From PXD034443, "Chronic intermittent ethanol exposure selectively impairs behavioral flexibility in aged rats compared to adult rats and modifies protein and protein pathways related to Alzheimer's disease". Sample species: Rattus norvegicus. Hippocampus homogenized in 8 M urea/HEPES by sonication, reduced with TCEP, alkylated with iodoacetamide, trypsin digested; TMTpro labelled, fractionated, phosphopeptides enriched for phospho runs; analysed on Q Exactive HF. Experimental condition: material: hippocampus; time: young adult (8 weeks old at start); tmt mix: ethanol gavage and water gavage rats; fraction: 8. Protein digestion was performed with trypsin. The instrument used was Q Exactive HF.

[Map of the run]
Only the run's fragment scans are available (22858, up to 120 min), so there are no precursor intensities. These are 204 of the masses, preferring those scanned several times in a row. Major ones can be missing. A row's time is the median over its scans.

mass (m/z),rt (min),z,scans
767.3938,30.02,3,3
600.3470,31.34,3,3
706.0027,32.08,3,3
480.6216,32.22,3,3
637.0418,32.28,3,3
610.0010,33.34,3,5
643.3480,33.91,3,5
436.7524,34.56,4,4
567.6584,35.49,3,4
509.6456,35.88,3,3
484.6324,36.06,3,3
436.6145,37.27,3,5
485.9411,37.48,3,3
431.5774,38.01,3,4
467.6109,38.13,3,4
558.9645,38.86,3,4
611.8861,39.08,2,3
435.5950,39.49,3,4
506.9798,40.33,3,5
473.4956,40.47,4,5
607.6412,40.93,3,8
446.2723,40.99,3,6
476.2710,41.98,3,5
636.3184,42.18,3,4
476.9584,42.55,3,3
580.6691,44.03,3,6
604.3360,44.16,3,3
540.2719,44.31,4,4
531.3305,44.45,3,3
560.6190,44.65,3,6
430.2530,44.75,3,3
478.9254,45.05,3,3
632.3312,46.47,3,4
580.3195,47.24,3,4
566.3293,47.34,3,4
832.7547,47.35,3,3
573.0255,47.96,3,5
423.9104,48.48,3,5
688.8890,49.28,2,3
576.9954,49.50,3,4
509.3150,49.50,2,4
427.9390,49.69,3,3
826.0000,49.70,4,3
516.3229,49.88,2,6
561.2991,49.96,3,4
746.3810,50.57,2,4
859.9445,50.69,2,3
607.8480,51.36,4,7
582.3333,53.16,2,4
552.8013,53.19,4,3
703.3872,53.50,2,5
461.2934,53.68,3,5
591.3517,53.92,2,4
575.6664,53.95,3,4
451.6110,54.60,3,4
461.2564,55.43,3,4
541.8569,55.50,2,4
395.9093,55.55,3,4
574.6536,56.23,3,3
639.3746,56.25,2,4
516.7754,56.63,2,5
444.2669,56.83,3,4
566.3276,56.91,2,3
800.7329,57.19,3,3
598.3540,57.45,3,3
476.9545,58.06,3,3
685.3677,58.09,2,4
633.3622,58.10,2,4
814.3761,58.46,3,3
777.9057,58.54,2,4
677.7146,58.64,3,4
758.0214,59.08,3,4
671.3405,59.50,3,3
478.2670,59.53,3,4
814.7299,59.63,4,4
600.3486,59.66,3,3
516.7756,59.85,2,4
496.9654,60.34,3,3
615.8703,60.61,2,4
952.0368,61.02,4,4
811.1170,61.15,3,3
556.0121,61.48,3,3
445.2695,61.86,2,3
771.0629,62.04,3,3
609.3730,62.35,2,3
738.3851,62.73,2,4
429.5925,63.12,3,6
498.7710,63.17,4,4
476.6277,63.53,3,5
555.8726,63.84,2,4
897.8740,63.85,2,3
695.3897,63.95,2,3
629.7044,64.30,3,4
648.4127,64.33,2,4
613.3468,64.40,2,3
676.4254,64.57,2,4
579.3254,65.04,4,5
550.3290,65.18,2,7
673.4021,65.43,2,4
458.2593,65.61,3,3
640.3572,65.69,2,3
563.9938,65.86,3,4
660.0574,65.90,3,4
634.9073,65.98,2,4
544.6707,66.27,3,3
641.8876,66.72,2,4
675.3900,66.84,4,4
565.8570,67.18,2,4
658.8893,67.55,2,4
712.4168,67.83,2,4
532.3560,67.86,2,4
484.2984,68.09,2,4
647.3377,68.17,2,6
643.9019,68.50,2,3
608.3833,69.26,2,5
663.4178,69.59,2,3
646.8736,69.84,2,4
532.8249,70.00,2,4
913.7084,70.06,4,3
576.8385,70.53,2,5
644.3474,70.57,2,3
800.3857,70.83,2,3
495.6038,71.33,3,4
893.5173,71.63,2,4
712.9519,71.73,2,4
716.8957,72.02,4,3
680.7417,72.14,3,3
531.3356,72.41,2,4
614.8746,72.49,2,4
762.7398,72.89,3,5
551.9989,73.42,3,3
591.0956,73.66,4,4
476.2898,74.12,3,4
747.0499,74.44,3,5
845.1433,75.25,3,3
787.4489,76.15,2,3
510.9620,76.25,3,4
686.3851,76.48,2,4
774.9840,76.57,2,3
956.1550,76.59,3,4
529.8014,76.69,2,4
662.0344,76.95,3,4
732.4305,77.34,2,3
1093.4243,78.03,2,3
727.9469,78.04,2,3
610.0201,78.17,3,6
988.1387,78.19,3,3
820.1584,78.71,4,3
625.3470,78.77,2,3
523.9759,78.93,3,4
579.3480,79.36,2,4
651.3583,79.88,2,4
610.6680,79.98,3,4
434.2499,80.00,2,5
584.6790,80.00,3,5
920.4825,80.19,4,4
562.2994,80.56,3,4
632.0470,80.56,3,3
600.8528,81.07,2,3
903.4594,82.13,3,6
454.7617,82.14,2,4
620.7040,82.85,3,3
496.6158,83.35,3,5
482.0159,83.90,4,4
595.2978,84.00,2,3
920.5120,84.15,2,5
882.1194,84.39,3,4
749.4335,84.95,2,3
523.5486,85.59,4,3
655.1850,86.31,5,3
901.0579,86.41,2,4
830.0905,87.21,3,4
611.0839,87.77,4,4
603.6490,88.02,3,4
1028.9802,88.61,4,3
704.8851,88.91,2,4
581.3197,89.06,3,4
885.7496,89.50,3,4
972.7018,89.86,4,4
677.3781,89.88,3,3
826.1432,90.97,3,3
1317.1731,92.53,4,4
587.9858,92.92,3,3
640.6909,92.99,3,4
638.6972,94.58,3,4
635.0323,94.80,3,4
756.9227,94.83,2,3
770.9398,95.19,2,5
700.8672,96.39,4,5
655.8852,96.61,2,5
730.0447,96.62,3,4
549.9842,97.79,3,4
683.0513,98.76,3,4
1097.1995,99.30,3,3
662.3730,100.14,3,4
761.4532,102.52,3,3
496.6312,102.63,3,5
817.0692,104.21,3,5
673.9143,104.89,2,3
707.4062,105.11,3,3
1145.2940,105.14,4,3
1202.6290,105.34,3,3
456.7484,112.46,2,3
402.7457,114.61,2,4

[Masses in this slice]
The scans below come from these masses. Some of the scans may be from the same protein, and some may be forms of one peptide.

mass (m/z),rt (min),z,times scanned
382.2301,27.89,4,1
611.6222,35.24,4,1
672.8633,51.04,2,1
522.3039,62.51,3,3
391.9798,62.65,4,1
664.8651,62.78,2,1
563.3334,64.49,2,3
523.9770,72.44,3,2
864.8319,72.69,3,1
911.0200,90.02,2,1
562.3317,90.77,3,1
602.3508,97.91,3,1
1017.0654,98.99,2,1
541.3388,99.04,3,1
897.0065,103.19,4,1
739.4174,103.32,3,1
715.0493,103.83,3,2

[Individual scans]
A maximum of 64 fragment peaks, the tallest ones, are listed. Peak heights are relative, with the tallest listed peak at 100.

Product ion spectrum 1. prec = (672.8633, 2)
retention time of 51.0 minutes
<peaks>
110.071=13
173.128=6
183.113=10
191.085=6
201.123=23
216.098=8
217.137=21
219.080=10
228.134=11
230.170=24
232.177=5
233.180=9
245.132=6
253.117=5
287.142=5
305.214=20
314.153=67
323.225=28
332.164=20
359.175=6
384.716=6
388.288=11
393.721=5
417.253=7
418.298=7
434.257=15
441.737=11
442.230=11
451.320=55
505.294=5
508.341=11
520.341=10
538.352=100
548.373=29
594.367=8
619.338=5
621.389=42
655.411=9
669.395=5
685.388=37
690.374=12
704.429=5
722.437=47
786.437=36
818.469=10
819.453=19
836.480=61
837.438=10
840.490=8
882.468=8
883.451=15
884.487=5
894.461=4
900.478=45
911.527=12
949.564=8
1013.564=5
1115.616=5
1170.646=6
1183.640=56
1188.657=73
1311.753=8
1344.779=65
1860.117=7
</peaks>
Likeliest peptide: LSMINTM[+15.9949]SK[+304.2071] (0.99)
Protein: Endophilin-A1 (Sh3gl2, O35179)
Fragment assignments:
y1 451.320
y2 538.352
y3 685.388
y4 786.437
y4^2+ 393.721
y5 900.478
y6 1013.564
b2 201.123
b3 332.164
y2-H2O 520.341
y3-CH4SO 621.389
y4-CH4SO 722.437
y4-H2O^2+ 384.716
y5-CH4SO 836.480
y5-H2O 882.468
y5-NH3 883.451
y5-H2O^2+ 441.737
y5-NH3^2+ 442.230
y6-CH4SO 949.564
b2-H2O 183.113
b3-H2O 314.153
a2 173.128
internal MIN 359.175
tag ion 305.214

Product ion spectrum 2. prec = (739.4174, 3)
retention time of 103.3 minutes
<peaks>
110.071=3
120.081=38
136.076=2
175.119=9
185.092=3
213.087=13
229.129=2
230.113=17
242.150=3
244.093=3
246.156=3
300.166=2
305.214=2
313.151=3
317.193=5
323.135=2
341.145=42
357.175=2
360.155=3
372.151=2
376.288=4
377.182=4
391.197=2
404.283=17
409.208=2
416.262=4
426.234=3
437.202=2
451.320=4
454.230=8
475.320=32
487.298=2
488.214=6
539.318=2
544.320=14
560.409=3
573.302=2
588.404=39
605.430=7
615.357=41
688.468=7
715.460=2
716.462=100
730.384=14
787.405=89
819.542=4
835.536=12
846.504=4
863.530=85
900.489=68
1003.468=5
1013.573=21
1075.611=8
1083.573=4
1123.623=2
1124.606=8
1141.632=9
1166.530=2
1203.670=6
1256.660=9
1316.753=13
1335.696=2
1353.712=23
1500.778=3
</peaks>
Likeliest peptide: [+304.2071]-VALQFPDQLLGDAGAVAAR (0.99)
Protein: 2-(3-amino-3-carboxypropyl)histidine synthase subunit 2 (Dph2, Q568Y2)
Fragment assignments:
y1 175.119
y2 246.156
y3 317.193
y4 416.262
y5 487.298
y6 544.320
y7 615.357
y8 730.384
y9 787.405
y10 900.489
y11 1013.573
y12 1141.632
y13 1256.660
y14 1353.712
y15 1500.778
b1 404.283
b2 475.320
b3 588.404
b4 716.462
b5 863.530
b7 1075.611
b8 1203.670
b9 1316.753
y2-NH3 229.129
y3-NH3 300.166
y12-H2O 1123.623
y12-NH3 1124.606
y14-H2O 1335.696
b5-NH3 846.504
a1 376.288
a3 560.409
a4 688.468
a5 835.536
internal PD-CO 185.092
internal PD 213.087
internal LQ 242.150
internal DQ 244.093
internal PDQ 341.145
internal DQL 357.175
internal FPD 360.155
internal PDQL 454.230
internal QFPD 488.214
Imm-F 120.081
tag ion 305.214

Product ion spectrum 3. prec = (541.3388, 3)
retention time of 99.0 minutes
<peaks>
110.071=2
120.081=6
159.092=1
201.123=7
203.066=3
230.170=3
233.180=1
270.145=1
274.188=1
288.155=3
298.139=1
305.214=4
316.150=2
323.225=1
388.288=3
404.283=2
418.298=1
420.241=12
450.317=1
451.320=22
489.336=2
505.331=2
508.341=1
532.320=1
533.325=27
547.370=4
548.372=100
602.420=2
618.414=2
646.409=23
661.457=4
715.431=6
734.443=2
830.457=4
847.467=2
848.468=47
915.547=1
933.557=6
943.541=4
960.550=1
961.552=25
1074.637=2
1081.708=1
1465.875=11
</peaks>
Likeliest peptide: [+304.2071]-ILSDDIPIK[+304.2071] (0.60); alternatively [+304.2071]-ILSDDIIPK[+304.2071] (0.35)
Protein: UV excision repair protein RAD23 (Rad23a, A6IY71), if the peptide is right
Fragment assignments, taking the likeliest candidate:
y1 451.320
y3 661.457
b1 418.298
b3 618.414
b5 848.468
b6 961.552
b4-H2O 715.431
b5-H2O 830.457
b6-H2O 943.541
a6 933.557
internal LSD-H2O 298.139
internal LSD 316.150
tag ion 305.214

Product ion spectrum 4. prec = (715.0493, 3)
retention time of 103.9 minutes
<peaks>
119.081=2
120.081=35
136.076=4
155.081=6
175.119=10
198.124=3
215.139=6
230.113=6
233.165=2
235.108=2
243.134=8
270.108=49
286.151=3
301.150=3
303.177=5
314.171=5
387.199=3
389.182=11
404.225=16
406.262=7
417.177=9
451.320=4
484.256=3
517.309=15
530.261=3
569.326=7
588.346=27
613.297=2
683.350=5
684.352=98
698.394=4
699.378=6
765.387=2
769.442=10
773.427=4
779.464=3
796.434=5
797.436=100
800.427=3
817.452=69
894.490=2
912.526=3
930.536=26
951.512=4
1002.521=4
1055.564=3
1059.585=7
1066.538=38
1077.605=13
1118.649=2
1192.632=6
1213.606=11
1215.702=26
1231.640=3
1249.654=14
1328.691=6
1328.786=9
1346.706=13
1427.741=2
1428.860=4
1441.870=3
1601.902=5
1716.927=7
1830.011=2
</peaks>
Likeliest peptide: [+304.2071]-TYDLPGDFLTQALTQR (0.99)
Protein: E3 UFM1-protein ligase 1 (Ufl1, B2GV24)
Fragment assignments:
y1 175.119
y2 303.177
y3 404.225
y4 517.309
y5 588.346
y7 817.452
y8 930.536
y9 1077.605
y10 1192.632
y11 1249.654
y12 1346.706
b1 406.262
b2 569.326
b3 684.352
b4 797.436
b5 894.490
b6 951.512
b7 1066.538
b8 1213.606
b10 1427.741
y2-NH3 286.151
y3-NH3 387.199
y6-H2O 698.394
y6-NH3 699.378
y7-NH3 800.427
y8-H2O 912.526
y9-H2O 1059.585
y11-H2O 1231.640
y12-H2O 1328.691
a4 769.442
internal PG 155.081
internal LT 215.139
internal TQ 230.113
internal PGD 270.108
internal TQA 301.150
internal PGDF 417.177
internal PGDFL 530.261
Imm-F 120.081
Imm-Y 136.076

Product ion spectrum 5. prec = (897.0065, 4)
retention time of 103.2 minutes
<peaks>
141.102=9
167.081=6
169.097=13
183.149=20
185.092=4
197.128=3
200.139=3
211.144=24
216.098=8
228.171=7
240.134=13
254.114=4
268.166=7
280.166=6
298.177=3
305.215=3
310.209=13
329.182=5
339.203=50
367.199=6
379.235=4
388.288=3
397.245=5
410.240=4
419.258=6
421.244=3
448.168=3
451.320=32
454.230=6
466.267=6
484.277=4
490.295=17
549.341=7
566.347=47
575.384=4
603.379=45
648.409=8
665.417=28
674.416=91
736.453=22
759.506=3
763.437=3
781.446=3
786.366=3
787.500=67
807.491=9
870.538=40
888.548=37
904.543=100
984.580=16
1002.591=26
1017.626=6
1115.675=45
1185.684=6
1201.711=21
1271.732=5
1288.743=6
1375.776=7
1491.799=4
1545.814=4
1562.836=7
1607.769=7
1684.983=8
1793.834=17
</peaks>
Likeliest peptide: [+304.2071]-NAIAITNISSSDAPLQPLVSSPSLPAAVDK[+304.2071] (0.99)
Protein: Small ArfGAP 1 (Smap1, A0ABK0L9X6)
Fragment assignments:
y1 451.320
y2 566.347
y3 665.417
y4 736.453
y5 807.491
y6 904.543
y7 1017.626
y9 1201.711
y10 1288.743
y11 1375.776
y14 1684.983
b1 419.258
b2 490.295
b3 603.379
b4 674.416
b5 787.500
b6 888.548
b7 1002.591
b8 1115.675
b12 1491.799
b13 1562.836
b6-H2O 870.538
b7-H2O 984.580
b9-NH3 1185.684
b10-H2O 1271.732
b13-NH3 1545.814
a3 575.384
a5 759.506
internal AP-CO 141.102
internal SP-H2O 167.081
internal AP 169.097
internal PL-CO 183.149
internal SP 185.092
internal PL 211.144
internal TN 216.098
internal PAA 240.134
internal PSL-H2O 280.166
internal PSL 298.177
internal ITN 329.182
internal PLQ 339.203
internal PLVS 397.245
internal APLQ 410.240
internal PAAVD 454.230
internal PSLPA 466.267
internal PLVSS 484.277
internal PLQPL 549.341
internal PLQPLV 648.409
tag ion 305.215

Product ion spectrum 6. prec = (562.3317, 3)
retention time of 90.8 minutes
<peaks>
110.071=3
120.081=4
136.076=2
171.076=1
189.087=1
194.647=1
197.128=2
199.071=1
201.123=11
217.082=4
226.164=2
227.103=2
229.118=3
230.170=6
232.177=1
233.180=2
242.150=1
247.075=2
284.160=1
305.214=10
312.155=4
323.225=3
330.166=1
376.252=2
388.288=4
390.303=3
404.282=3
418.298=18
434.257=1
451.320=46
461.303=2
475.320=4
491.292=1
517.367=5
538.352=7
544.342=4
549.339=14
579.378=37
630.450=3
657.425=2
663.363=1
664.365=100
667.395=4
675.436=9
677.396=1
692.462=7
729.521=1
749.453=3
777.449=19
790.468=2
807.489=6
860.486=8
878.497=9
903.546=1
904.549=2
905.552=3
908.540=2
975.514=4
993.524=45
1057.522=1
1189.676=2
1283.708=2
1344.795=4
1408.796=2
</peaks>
Likeliest peptide: [+304.2071]-LMDITDIQK[+304.2071] (0.99)
Protein: GRAM domain containing 4 (Gramd4, A0ABK0L2H7)
Fragment assignments:
y1 451.320
y1^2+ 226.164
y2 579.378
y3 692.462
y4 807.489
y5 908.540
b1 418.298
b2 549.339
b3 664.365
b4 777.449
b5 878.497
b6 993.524
y3-NH3 675.436
y4-NH3 790.468
b5-H2O 860.486
b6-H2O 975.514
a1 390.303
a4 749.453
internal TD-CO 189.087
internal TD-H2O 199.071
internal DI-CO 201.123
internal TD 217.082
internal DI 229.118
internal IQ 242.150
internal MD 247.075
internal DIT-H2O 312.155
internal DIT 330.166
tag ion 305.214

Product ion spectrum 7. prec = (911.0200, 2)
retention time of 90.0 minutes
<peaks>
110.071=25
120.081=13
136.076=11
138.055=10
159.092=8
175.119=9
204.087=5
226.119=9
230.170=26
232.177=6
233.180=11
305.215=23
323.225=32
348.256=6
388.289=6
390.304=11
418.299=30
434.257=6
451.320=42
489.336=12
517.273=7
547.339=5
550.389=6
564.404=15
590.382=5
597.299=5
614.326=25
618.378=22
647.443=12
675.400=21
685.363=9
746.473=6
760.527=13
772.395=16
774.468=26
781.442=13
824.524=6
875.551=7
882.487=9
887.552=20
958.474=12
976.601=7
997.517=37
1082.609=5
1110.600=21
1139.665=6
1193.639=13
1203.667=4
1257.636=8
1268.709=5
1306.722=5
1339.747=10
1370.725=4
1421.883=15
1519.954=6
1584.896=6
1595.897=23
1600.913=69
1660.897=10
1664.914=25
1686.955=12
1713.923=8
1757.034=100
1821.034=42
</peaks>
Likeliest peptide: [+304.2071]-LAEYTDLM[+15.9949]LK[+304.2071] (0.99)
Protein: Calbindin (Calb1, P07171)
Fragment assignments:
y1 451.320
y2 564.404
y4 824.524
y7 1203.667
b1 418.299
b2 489.336
b3 618.378
b4 781.442
b5 882.487
b6 997.517
b7 1110.600
b8 1257.636
b9 1370.725
y3-CH4SO 647.443
y4-CH4SO 760.527
y5-CH4SO 875.551
y6-CH4SO 976.601
y7-CH4SO 1139.665
y8-CH4SO 1268.709
y9-CH4SO 1339.747
b8-CH4SO 1193.639
b9-CH4SO 1306.722
a1 390.304
a3 590.382
a7 1082.609
precursor 1821.034
Imm-Y 136.076
tag ion 305.215

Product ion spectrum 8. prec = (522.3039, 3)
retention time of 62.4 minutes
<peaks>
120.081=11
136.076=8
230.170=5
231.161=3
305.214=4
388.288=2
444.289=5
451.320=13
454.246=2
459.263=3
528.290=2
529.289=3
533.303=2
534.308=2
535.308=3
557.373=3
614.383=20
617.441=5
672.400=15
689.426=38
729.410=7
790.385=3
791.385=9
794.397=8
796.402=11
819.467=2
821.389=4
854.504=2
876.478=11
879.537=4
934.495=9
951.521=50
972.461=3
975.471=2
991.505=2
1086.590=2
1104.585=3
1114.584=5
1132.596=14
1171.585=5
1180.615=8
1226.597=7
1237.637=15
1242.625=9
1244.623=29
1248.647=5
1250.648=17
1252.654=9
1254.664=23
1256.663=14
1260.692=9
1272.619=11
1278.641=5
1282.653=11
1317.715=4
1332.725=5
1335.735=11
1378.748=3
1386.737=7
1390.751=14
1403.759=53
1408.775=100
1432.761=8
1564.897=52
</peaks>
Likeliest peptide: [+304.2071]-RLDFDYK[+304.2071] (0.99)
Protein: Endophilin-A1 (Sh3gl2, O35179) (or a close relative)
Fragment assignments:
y1 451.320
y2 614.383
y3 729.410
y4 876.478
y5 991.505
y6 1104.585
b1^2+ 231.161
b3 689.426
b5 951.521
b6 1114.584
b2-NH3 557.373
b3-NH3 672.400
b4-NH3 819.467
b5-NH3 934.495
a6 1086.590
precursor 1564.897
Imm-F 120.081
Imm-Y 136.076
tag ion 305.214

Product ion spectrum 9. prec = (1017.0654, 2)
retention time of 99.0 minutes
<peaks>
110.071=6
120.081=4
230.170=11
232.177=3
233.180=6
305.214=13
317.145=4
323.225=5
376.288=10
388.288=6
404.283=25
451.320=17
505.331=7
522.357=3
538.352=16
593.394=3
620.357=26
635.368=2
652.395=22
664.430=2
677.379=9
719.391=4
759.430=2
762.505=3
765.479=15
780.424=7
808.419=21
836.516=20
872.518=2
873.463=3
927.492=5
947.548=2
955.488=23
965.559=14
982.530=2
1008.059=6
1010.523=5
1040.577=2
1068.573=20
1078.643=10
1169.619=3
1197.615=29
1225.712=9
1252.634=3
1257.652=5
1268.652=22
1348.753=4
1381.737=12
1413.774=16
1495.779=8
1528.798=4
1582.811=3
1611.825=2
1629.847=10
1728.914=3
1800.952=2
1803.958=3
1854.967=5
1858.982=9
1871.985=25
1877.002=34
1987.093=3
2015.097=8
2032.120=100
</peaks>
Likeliest peptide: [+304.2071]-VTDGMFLEALNSK[+304.2071] (0.99)
Protein: Unconventional myosin-Id (Myo1d, Q63357)
Fragment assignments:
y1 451.320
y2 538.352
y3 652.395
y4 765.479
y5 836.516
y6 965.559
y7 1078.643
y8 1225.712
y10 1413.774
y11 1528.798
y12 1629.847
b1 404.283
b2 505.331
b3 620.357
b4 677.379
b5 808.419
b6 955.488
b7 1068.573
b8 1197.615
b9 1268.652
b10 1381.737
b11 1495.779
b12 1582.811
y3-NH3 635.368
y6-H2O 947.548
y12-H2O 1611.825
a1 376.288
a5 780.424
a6 927.492
a7 1040.577
a8 1169.619
precursor-H2O^2+ 1008.059
Imm-F 120.081
tag ion 305.214

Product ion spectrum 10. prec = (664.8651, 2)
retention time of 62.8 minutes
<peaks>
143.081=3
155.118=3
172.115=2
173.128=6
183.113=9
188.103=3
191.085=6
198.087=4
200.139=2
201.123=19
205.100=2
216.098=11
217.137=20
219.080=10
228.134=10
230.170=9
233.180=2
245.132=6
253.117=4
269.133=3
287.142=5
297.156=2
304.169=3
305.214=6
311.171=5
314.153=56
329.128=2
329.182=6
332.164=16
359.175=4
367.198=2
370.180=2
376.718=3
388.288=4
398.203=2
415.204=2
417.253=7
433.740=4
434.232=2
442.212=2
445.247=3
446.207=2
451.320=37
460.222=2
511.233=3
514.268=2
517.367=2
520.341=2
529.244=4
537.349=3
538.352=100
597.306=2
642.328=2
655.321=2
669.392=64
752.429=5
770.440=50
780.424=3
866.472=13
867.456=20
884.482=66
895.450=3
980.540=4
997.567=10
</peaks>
Against scan 1, this peptide measures about 16.00 Da lighter. Recurring here: that scan's b2, b3, y1 and y2. Moved by the same mass: that scan's y3 to 669.392, y4 to 770.440, y5 to 884.482, y6 to 997.567.
Likeliest peptide: LSMINTMSK[+304.2071] (0.99)
Protein: Endophilin-A1 (Sh3gl2, O35179)
Fragment assignments:
y1 451.320
y2 538.352
y3 669.392
y4 770.440
y5 884.482
y6 997.567
b2 201.123
b3 332.164
b4 445.247
y2-H2O 520.341
y4-H2O 752.429
y4-H2O^2+ 376.718
y5-H2O 866.472
y5-NH3 867.456
y5-H2O^2+ 433.740
y5-NH3^2+ 434.232
y6-NH3 980.540
b2-H2O 183.113
b3-H2O 314.153
b6-H2O 642.328
a2 173.128
a3 304.169
a4 417.253
internal NT-CO 188.103
internal SM-CO 191.085
internal NT-H2O 198.087
internal IN-CO 200.139
internal NT 216.098
internal MI-CO 217.137
internal SM 219.080
internal IN 228.134
internal MI 245.132
internal INT-H2O 311.171
internal INT 329.182
internal MIN 359.175
internal SMIN 446.207
internal MINT 460.222
tag ion 305.214

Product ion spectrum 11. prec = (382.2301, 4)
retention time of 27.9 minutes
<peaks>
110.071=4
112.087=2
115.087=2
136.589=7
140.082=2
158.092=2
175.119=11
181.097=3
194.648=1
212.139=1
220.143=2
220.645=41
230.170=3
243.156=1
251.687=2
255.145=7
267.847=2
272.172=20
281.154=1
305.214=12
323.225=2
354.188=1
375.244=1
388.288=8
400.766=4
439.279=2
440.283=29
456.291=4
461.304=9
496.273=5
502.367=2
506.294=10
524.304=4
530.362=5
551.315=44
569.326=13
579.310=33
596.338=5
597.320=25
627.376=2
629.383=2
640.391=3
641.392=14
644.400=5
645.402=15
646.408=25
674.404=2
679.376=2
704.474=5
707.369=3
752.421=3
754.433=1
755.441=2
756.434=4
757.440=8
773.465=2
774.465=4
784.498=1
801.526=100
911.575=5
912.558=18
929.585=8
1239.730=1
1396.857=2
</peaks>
Likeliest peptide: [+304.2071]-EYQPK[+304.2071]PR (0.99)
Protein: Endophilin-A1 (Sh3gl2, O35179)
Fragment assignments:
y1 175.119
y2 272.172
y2^2+ 136.589
y3 704.474
y4 801.526
y4^3+ 267.847
y5 929.585
b2 597.320
y1-NH3 158.092
y2-NH3 255.145
y4-NH3 784.498
y5-NH3 912.558
b2-H2O 579.310
b3-H2O 707.369
a2 569.326
internal PK[+304.2071]-CO 502.367
internal PK[+304.2071] 530.362
Imm-R-NH3 112.087
tag ion 305.214

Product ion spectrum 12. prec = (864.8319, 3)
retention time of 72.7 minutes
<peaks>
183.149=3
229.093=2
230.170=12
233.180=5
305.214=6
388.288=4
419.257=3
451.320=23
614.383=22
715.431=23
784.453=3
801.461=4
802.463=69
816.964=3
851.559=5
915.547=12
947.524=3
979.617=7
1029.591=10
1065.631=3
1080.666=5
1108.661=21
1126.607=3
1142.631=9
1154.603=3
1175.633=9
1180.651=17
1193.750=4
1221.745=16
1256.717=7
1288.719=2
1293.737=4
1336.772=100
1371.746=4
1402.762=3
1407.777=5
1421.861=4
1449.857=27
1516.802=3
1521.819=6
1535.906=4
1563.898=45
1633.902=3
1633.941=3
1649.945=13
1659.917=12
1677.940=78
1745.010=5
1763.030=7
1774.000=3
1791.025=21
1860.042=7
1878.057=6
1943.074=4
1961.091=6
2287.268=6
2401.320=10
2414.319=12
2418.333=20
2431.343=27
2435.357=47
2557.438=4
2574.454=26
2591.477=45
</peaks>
Likeliest peptide: [+304.2071]-NK[+304.2071]QELDINNISTYK[+304.2071] (0.99)
Protein: Calbindin (Calb1, P07171)
Fragment assignments:
y1 451.320
y2 614.383
y3 715.431
y4 802.463
y5 915.547
y6 1029.591
y8 1256.717
y9 1371.746
b1 419.257
b2 851.559
b3 979.617
b4 1108.661
b5 1221.745
b6 1336.772
b7 1449.857
b8 1563.898
b9 1677.940
b10 1791.025
b11 1878.057
y4-H2O 784.453
y7-NH3 1126.607
b9-H2O 1659.917
b10-NH3 1774.000
b11-H2O 1860.042
b12-H2O 1961.091
a4 1080.666
a5 1193.750
a7 1421.861
a8 1535.906
a9 1649.945
a10 1763.030
internal NN 229.093
tag ion 305.214

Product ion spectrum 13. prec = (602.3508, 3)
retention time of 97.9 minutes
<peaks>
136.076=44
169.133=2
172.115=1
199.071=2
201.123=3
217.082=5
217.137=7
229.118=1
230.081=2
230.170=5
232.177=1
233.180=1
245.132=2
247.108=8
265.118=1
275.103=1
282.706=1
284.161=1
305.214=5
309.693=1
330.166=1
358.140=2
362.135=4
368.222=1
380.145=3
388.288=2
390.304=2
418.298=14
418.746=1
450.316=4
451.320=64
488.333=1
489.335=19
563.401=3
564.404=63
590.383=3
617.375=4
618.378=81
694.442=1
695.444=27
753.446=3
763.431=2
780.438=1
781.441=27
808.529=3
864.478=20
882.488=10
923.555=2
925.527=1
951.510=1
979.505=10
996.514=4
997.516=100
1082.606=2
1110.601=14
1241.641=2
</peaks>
Against scan 7, this peptide measures about 15.99 Da lighter. The peaks in common include scan 7's b2, b3, b4, b5, b6, b7, y1 and y2. Moved by the same mass: scan 7's b8 to 1241.641, y4 to 808.529.
Likeliest peptide: [+304.2071]-LAEYTDLMLK[+304.2071] (0.99)
Protein: Calbindin (Calb1, P07171)
Fragment assignments:
y1 451.320
y2 564.404
y2^2+ 282.706
y3 695.444
y4 808.529
y5 923.555
b1 418.298
b2 489.335
b3 618.378
b4 781.441
b5 882.488
b6 997.516
b7 1110.601
b8 1241.641
b4-H2O 763.431
b5-H2O 864.478
b6-H2O 979.505
a1 390.304
a3 590.383
a4 753.446
a7 1082.606
internal TD-H2O 199.071
internal DL-CO 201.123
internal TD 217.082
internal LM-CO 217.137
internal DL 229.118
internal LM 245.132
internal YT-H2O 247.108
internal YT 265.118
internal TDL 330.166
internal YTD-H2O 362.135
internal YTD 380.145
Imm-Y 136.076
tag ion 305.214

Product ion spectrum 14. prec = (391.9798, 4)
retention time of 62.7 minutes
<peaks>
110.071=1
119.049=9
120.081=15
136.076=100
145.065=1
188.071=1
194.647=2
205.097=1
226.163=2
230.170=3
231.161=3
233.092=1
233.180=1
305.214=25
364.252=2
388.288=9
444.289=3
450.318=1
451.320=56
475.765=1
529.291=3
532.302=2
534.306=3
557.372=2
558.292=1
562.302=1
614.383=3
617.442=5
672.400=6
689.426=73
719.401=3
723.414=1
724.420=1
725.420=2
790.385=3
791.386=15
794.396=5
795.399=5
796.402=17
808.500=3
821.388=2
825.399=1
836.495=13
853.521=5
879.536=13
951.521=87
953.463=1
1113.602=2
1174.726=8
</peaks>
Same neutral mass as scan 8, at another charge and at about the same time. Recurring here: scan 8's b1^2+, b3, b5, y1 and y2.
Likeliest peptide: [+304.2071]-RLDFDYK[+304.2071] (0.95)
Protein: Endophilin-A1 (Sh3gl2, O35179) (or a close relative)
Fragment assignments:
y1 451.320
y1^2+ 226.163
y2 614.383
b1^2+ 231.161
b3 689.426
b4 836.495
b5 951.521
b2-NH3 557.372
b3-NH3 672.400
a4 808.500
Imm-F 120.081
Imm-Y 136.076
tag ion 305.214

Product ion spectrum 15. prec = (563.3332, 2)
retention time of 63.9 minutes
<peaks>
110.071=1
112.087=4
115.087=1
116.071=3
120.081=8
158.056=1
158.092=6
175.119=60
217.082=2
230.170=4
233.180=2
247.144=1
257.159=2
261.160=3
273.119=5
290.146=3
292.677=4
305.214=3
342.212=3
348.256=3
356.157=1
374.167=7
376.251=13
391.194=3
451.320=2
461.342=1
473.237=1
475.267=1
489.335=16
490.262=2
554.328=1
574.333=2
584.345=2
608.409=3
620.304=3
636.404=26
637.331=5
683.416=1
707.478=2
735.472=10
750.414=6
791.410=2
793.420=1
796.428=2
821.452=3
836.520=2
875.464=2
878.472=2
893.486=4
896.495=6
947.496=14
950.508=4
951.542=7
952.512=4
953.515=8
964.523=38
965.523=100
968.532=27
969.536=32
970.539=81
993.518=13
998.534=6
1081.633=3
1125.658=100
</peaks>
Likeliest peptide: [+304.2071]-AIFVTDR (0.99)
Protein: Unconventional myosin-Id (Myo1d, Q63357)
Fragment assignments:
y1 175.119
y2 290.146
y3 391.194
y4 490.262
y5 637.331
y6 750.414
b1 376.251
b2 489.335
b3 636.404
b4 735.472
b5 836.520
b6 951.542
y1-NH3 158.092
y2-NH3 273.119
y3-NH3 374.167
y4-NH3 473.237
y5-NH3 620.304
a1 348.256
a2 461.342
a3 608.409
a4 707.478
precursor-H2O^2+ 554.328
precursor 1125.658
Imm-R-NH3 112.087
Imm-F 120.081
tag ion 305.214

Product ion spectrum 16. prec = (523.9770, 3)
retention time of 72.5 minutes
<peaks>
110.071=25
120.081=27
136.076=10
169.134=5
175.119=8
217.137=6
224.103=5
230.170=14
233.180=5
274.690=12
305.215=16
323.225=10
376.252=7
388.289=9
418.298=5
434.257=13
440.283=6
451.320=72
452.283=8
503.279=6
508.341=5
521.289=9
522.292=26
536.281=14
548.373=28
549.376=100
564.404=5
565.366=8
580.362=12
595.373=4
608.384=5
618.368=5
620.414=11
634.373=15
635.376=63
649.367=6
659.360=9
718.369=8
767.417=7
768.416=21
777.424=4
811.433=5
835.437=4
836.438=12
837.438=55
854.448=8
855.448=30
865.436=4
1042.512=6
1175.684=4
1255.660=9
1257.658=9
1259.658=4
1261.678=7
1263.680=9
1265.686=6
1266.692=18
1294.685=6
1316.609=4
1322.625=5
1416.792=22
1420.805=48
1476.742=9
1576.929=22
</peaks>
Likeliest peptide: none found

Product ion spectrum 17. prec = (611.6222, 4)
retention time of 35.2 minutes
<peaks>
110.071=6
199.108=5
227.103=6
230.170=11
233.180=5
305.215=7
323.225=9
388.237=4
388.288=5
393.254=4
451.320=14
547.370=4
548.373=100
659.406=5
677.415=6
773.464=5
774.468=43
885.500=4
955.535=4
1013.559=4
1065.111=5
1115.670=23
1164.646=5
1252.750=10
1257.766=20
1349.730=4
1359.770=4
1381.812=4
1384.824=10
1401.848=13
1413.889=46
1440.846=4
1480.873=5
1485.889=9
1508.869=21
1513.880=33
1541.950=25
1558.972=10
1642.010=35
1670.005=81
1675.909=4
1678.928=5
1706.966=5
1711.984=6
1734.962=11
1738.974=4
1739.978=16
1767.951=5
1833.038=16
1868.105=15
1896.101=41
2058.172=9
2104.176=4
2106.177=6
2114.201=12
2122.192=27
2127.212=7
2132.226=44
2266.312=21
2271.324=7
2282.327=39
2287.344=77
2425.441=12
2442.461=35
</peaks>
Likeliest peptide: [+304.2071]-K[+304.2071]K[+304.2071]EDQQPEPK[+304.2071] (0.99)
Protein: Small ArfGAP 1 (Smap1, A0ABK0L9X6)
Fragment assignments:
y1 451.320
y2 548.373
y3 677.415
y4 774.468
y9 1706.966
b4 1413.889
b5 1541.950
b6 1670.005
b8 1896.101
y3-H2O 659.406
y5-NH3 885.500
y6-NH3 1013.559
a6 1642.010
a8 1868.105
tag ion 305.215

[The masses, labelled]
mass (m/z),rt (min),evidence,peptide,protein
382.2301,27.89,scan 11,[+304.2071]-EYQPK[+304.2071]PR,Sh3gl2
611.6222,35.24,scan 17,[+304.2071]-K[+304.2071]K[+304.2071]EDQQPEPK[+304.2071],Smap1
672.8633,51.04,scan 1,LSMINTM[+15.9949]SK[+304.2071],Sh3gl2
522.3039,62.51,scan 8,[+304.2071]-RLDFDYK[+304.2071],Sh3gl2 (or a close relative)
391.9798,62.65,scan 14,[+304.2071]-RLDFDYK[+304.2071],Sh3gl2 (or a close relative)
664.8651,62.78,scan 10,LSMINTMSK[+304.2071],Sh3gl2
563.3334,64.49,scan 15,[+304.2071]-AIFVTDR,Myo1d
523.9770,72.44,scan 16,not assigned,-
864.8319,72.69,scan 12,[+304.2071]-NK[+304.2071]QELDINNISTYK[+304.2071],Calb1
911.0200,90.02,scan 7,[+304.2071]-LAEYTDLM[+15.9949]LK[+304.2071],Calb1
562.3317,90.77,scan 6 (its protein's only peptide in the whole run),[+304.2071]-LMDITDIQK[+304.2071],Gramd4 (rests on one peptide)
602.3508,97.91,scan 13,[+304.2071]-LAEYTDLMLK[+304.2071],Calb1
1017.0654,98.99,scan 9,[+304.2071]-VTDGMFLEALNSK[+304.2071],Myo1d
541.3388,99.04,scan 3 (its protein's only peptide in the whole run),[+304.2071]-ILSDDIPIK[+304.2071] (uncertain),"Rad23a, if the peptide is right (rests on one peptide)"
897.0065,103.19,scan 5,[+304.2071]-NAIAITNISSSDAPLQPLVSSPSLPAAVDK[+304.2071],Smap1
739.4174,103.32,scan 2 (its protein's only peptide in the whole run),[+304.2071]-VALQFPDQLLGDAGAVAAR,Dph2 (rests on one peptide)
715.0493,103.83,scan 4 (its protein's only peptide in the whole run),[+304.2071]-TYDLPGDFLTQALTQR,Ufl1 (rests on one peptide)

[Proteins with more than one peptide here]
- Scans 1, 8, 10, 11 and 14: 3 peptides of Endophilin-A1 (Sh3gl2, O35179). These scans cover residues 68-76, 165-171 and 254-260 of its 352 residues. 1 of the peptides could also come from a close relative.
- Scans 5 and 17: 2 peptides of Small ArfGAP 1 (Smap1, A0ABK0L9X6). These scans cover residues 234-263 and 297-306 of its 569 residues.
- Scans 7, 12 and 13: 2 peptides of Calbindin (Calb1, P07171). These scans cover residues 143-152 and 222-235 of its 261 residues.
- Scans 9 and 15: 2 peptides of Unconventional myosin-Id (Myo1d, Q63357). These scans cover residues 466-478 and 876-882 of its 1006 residues.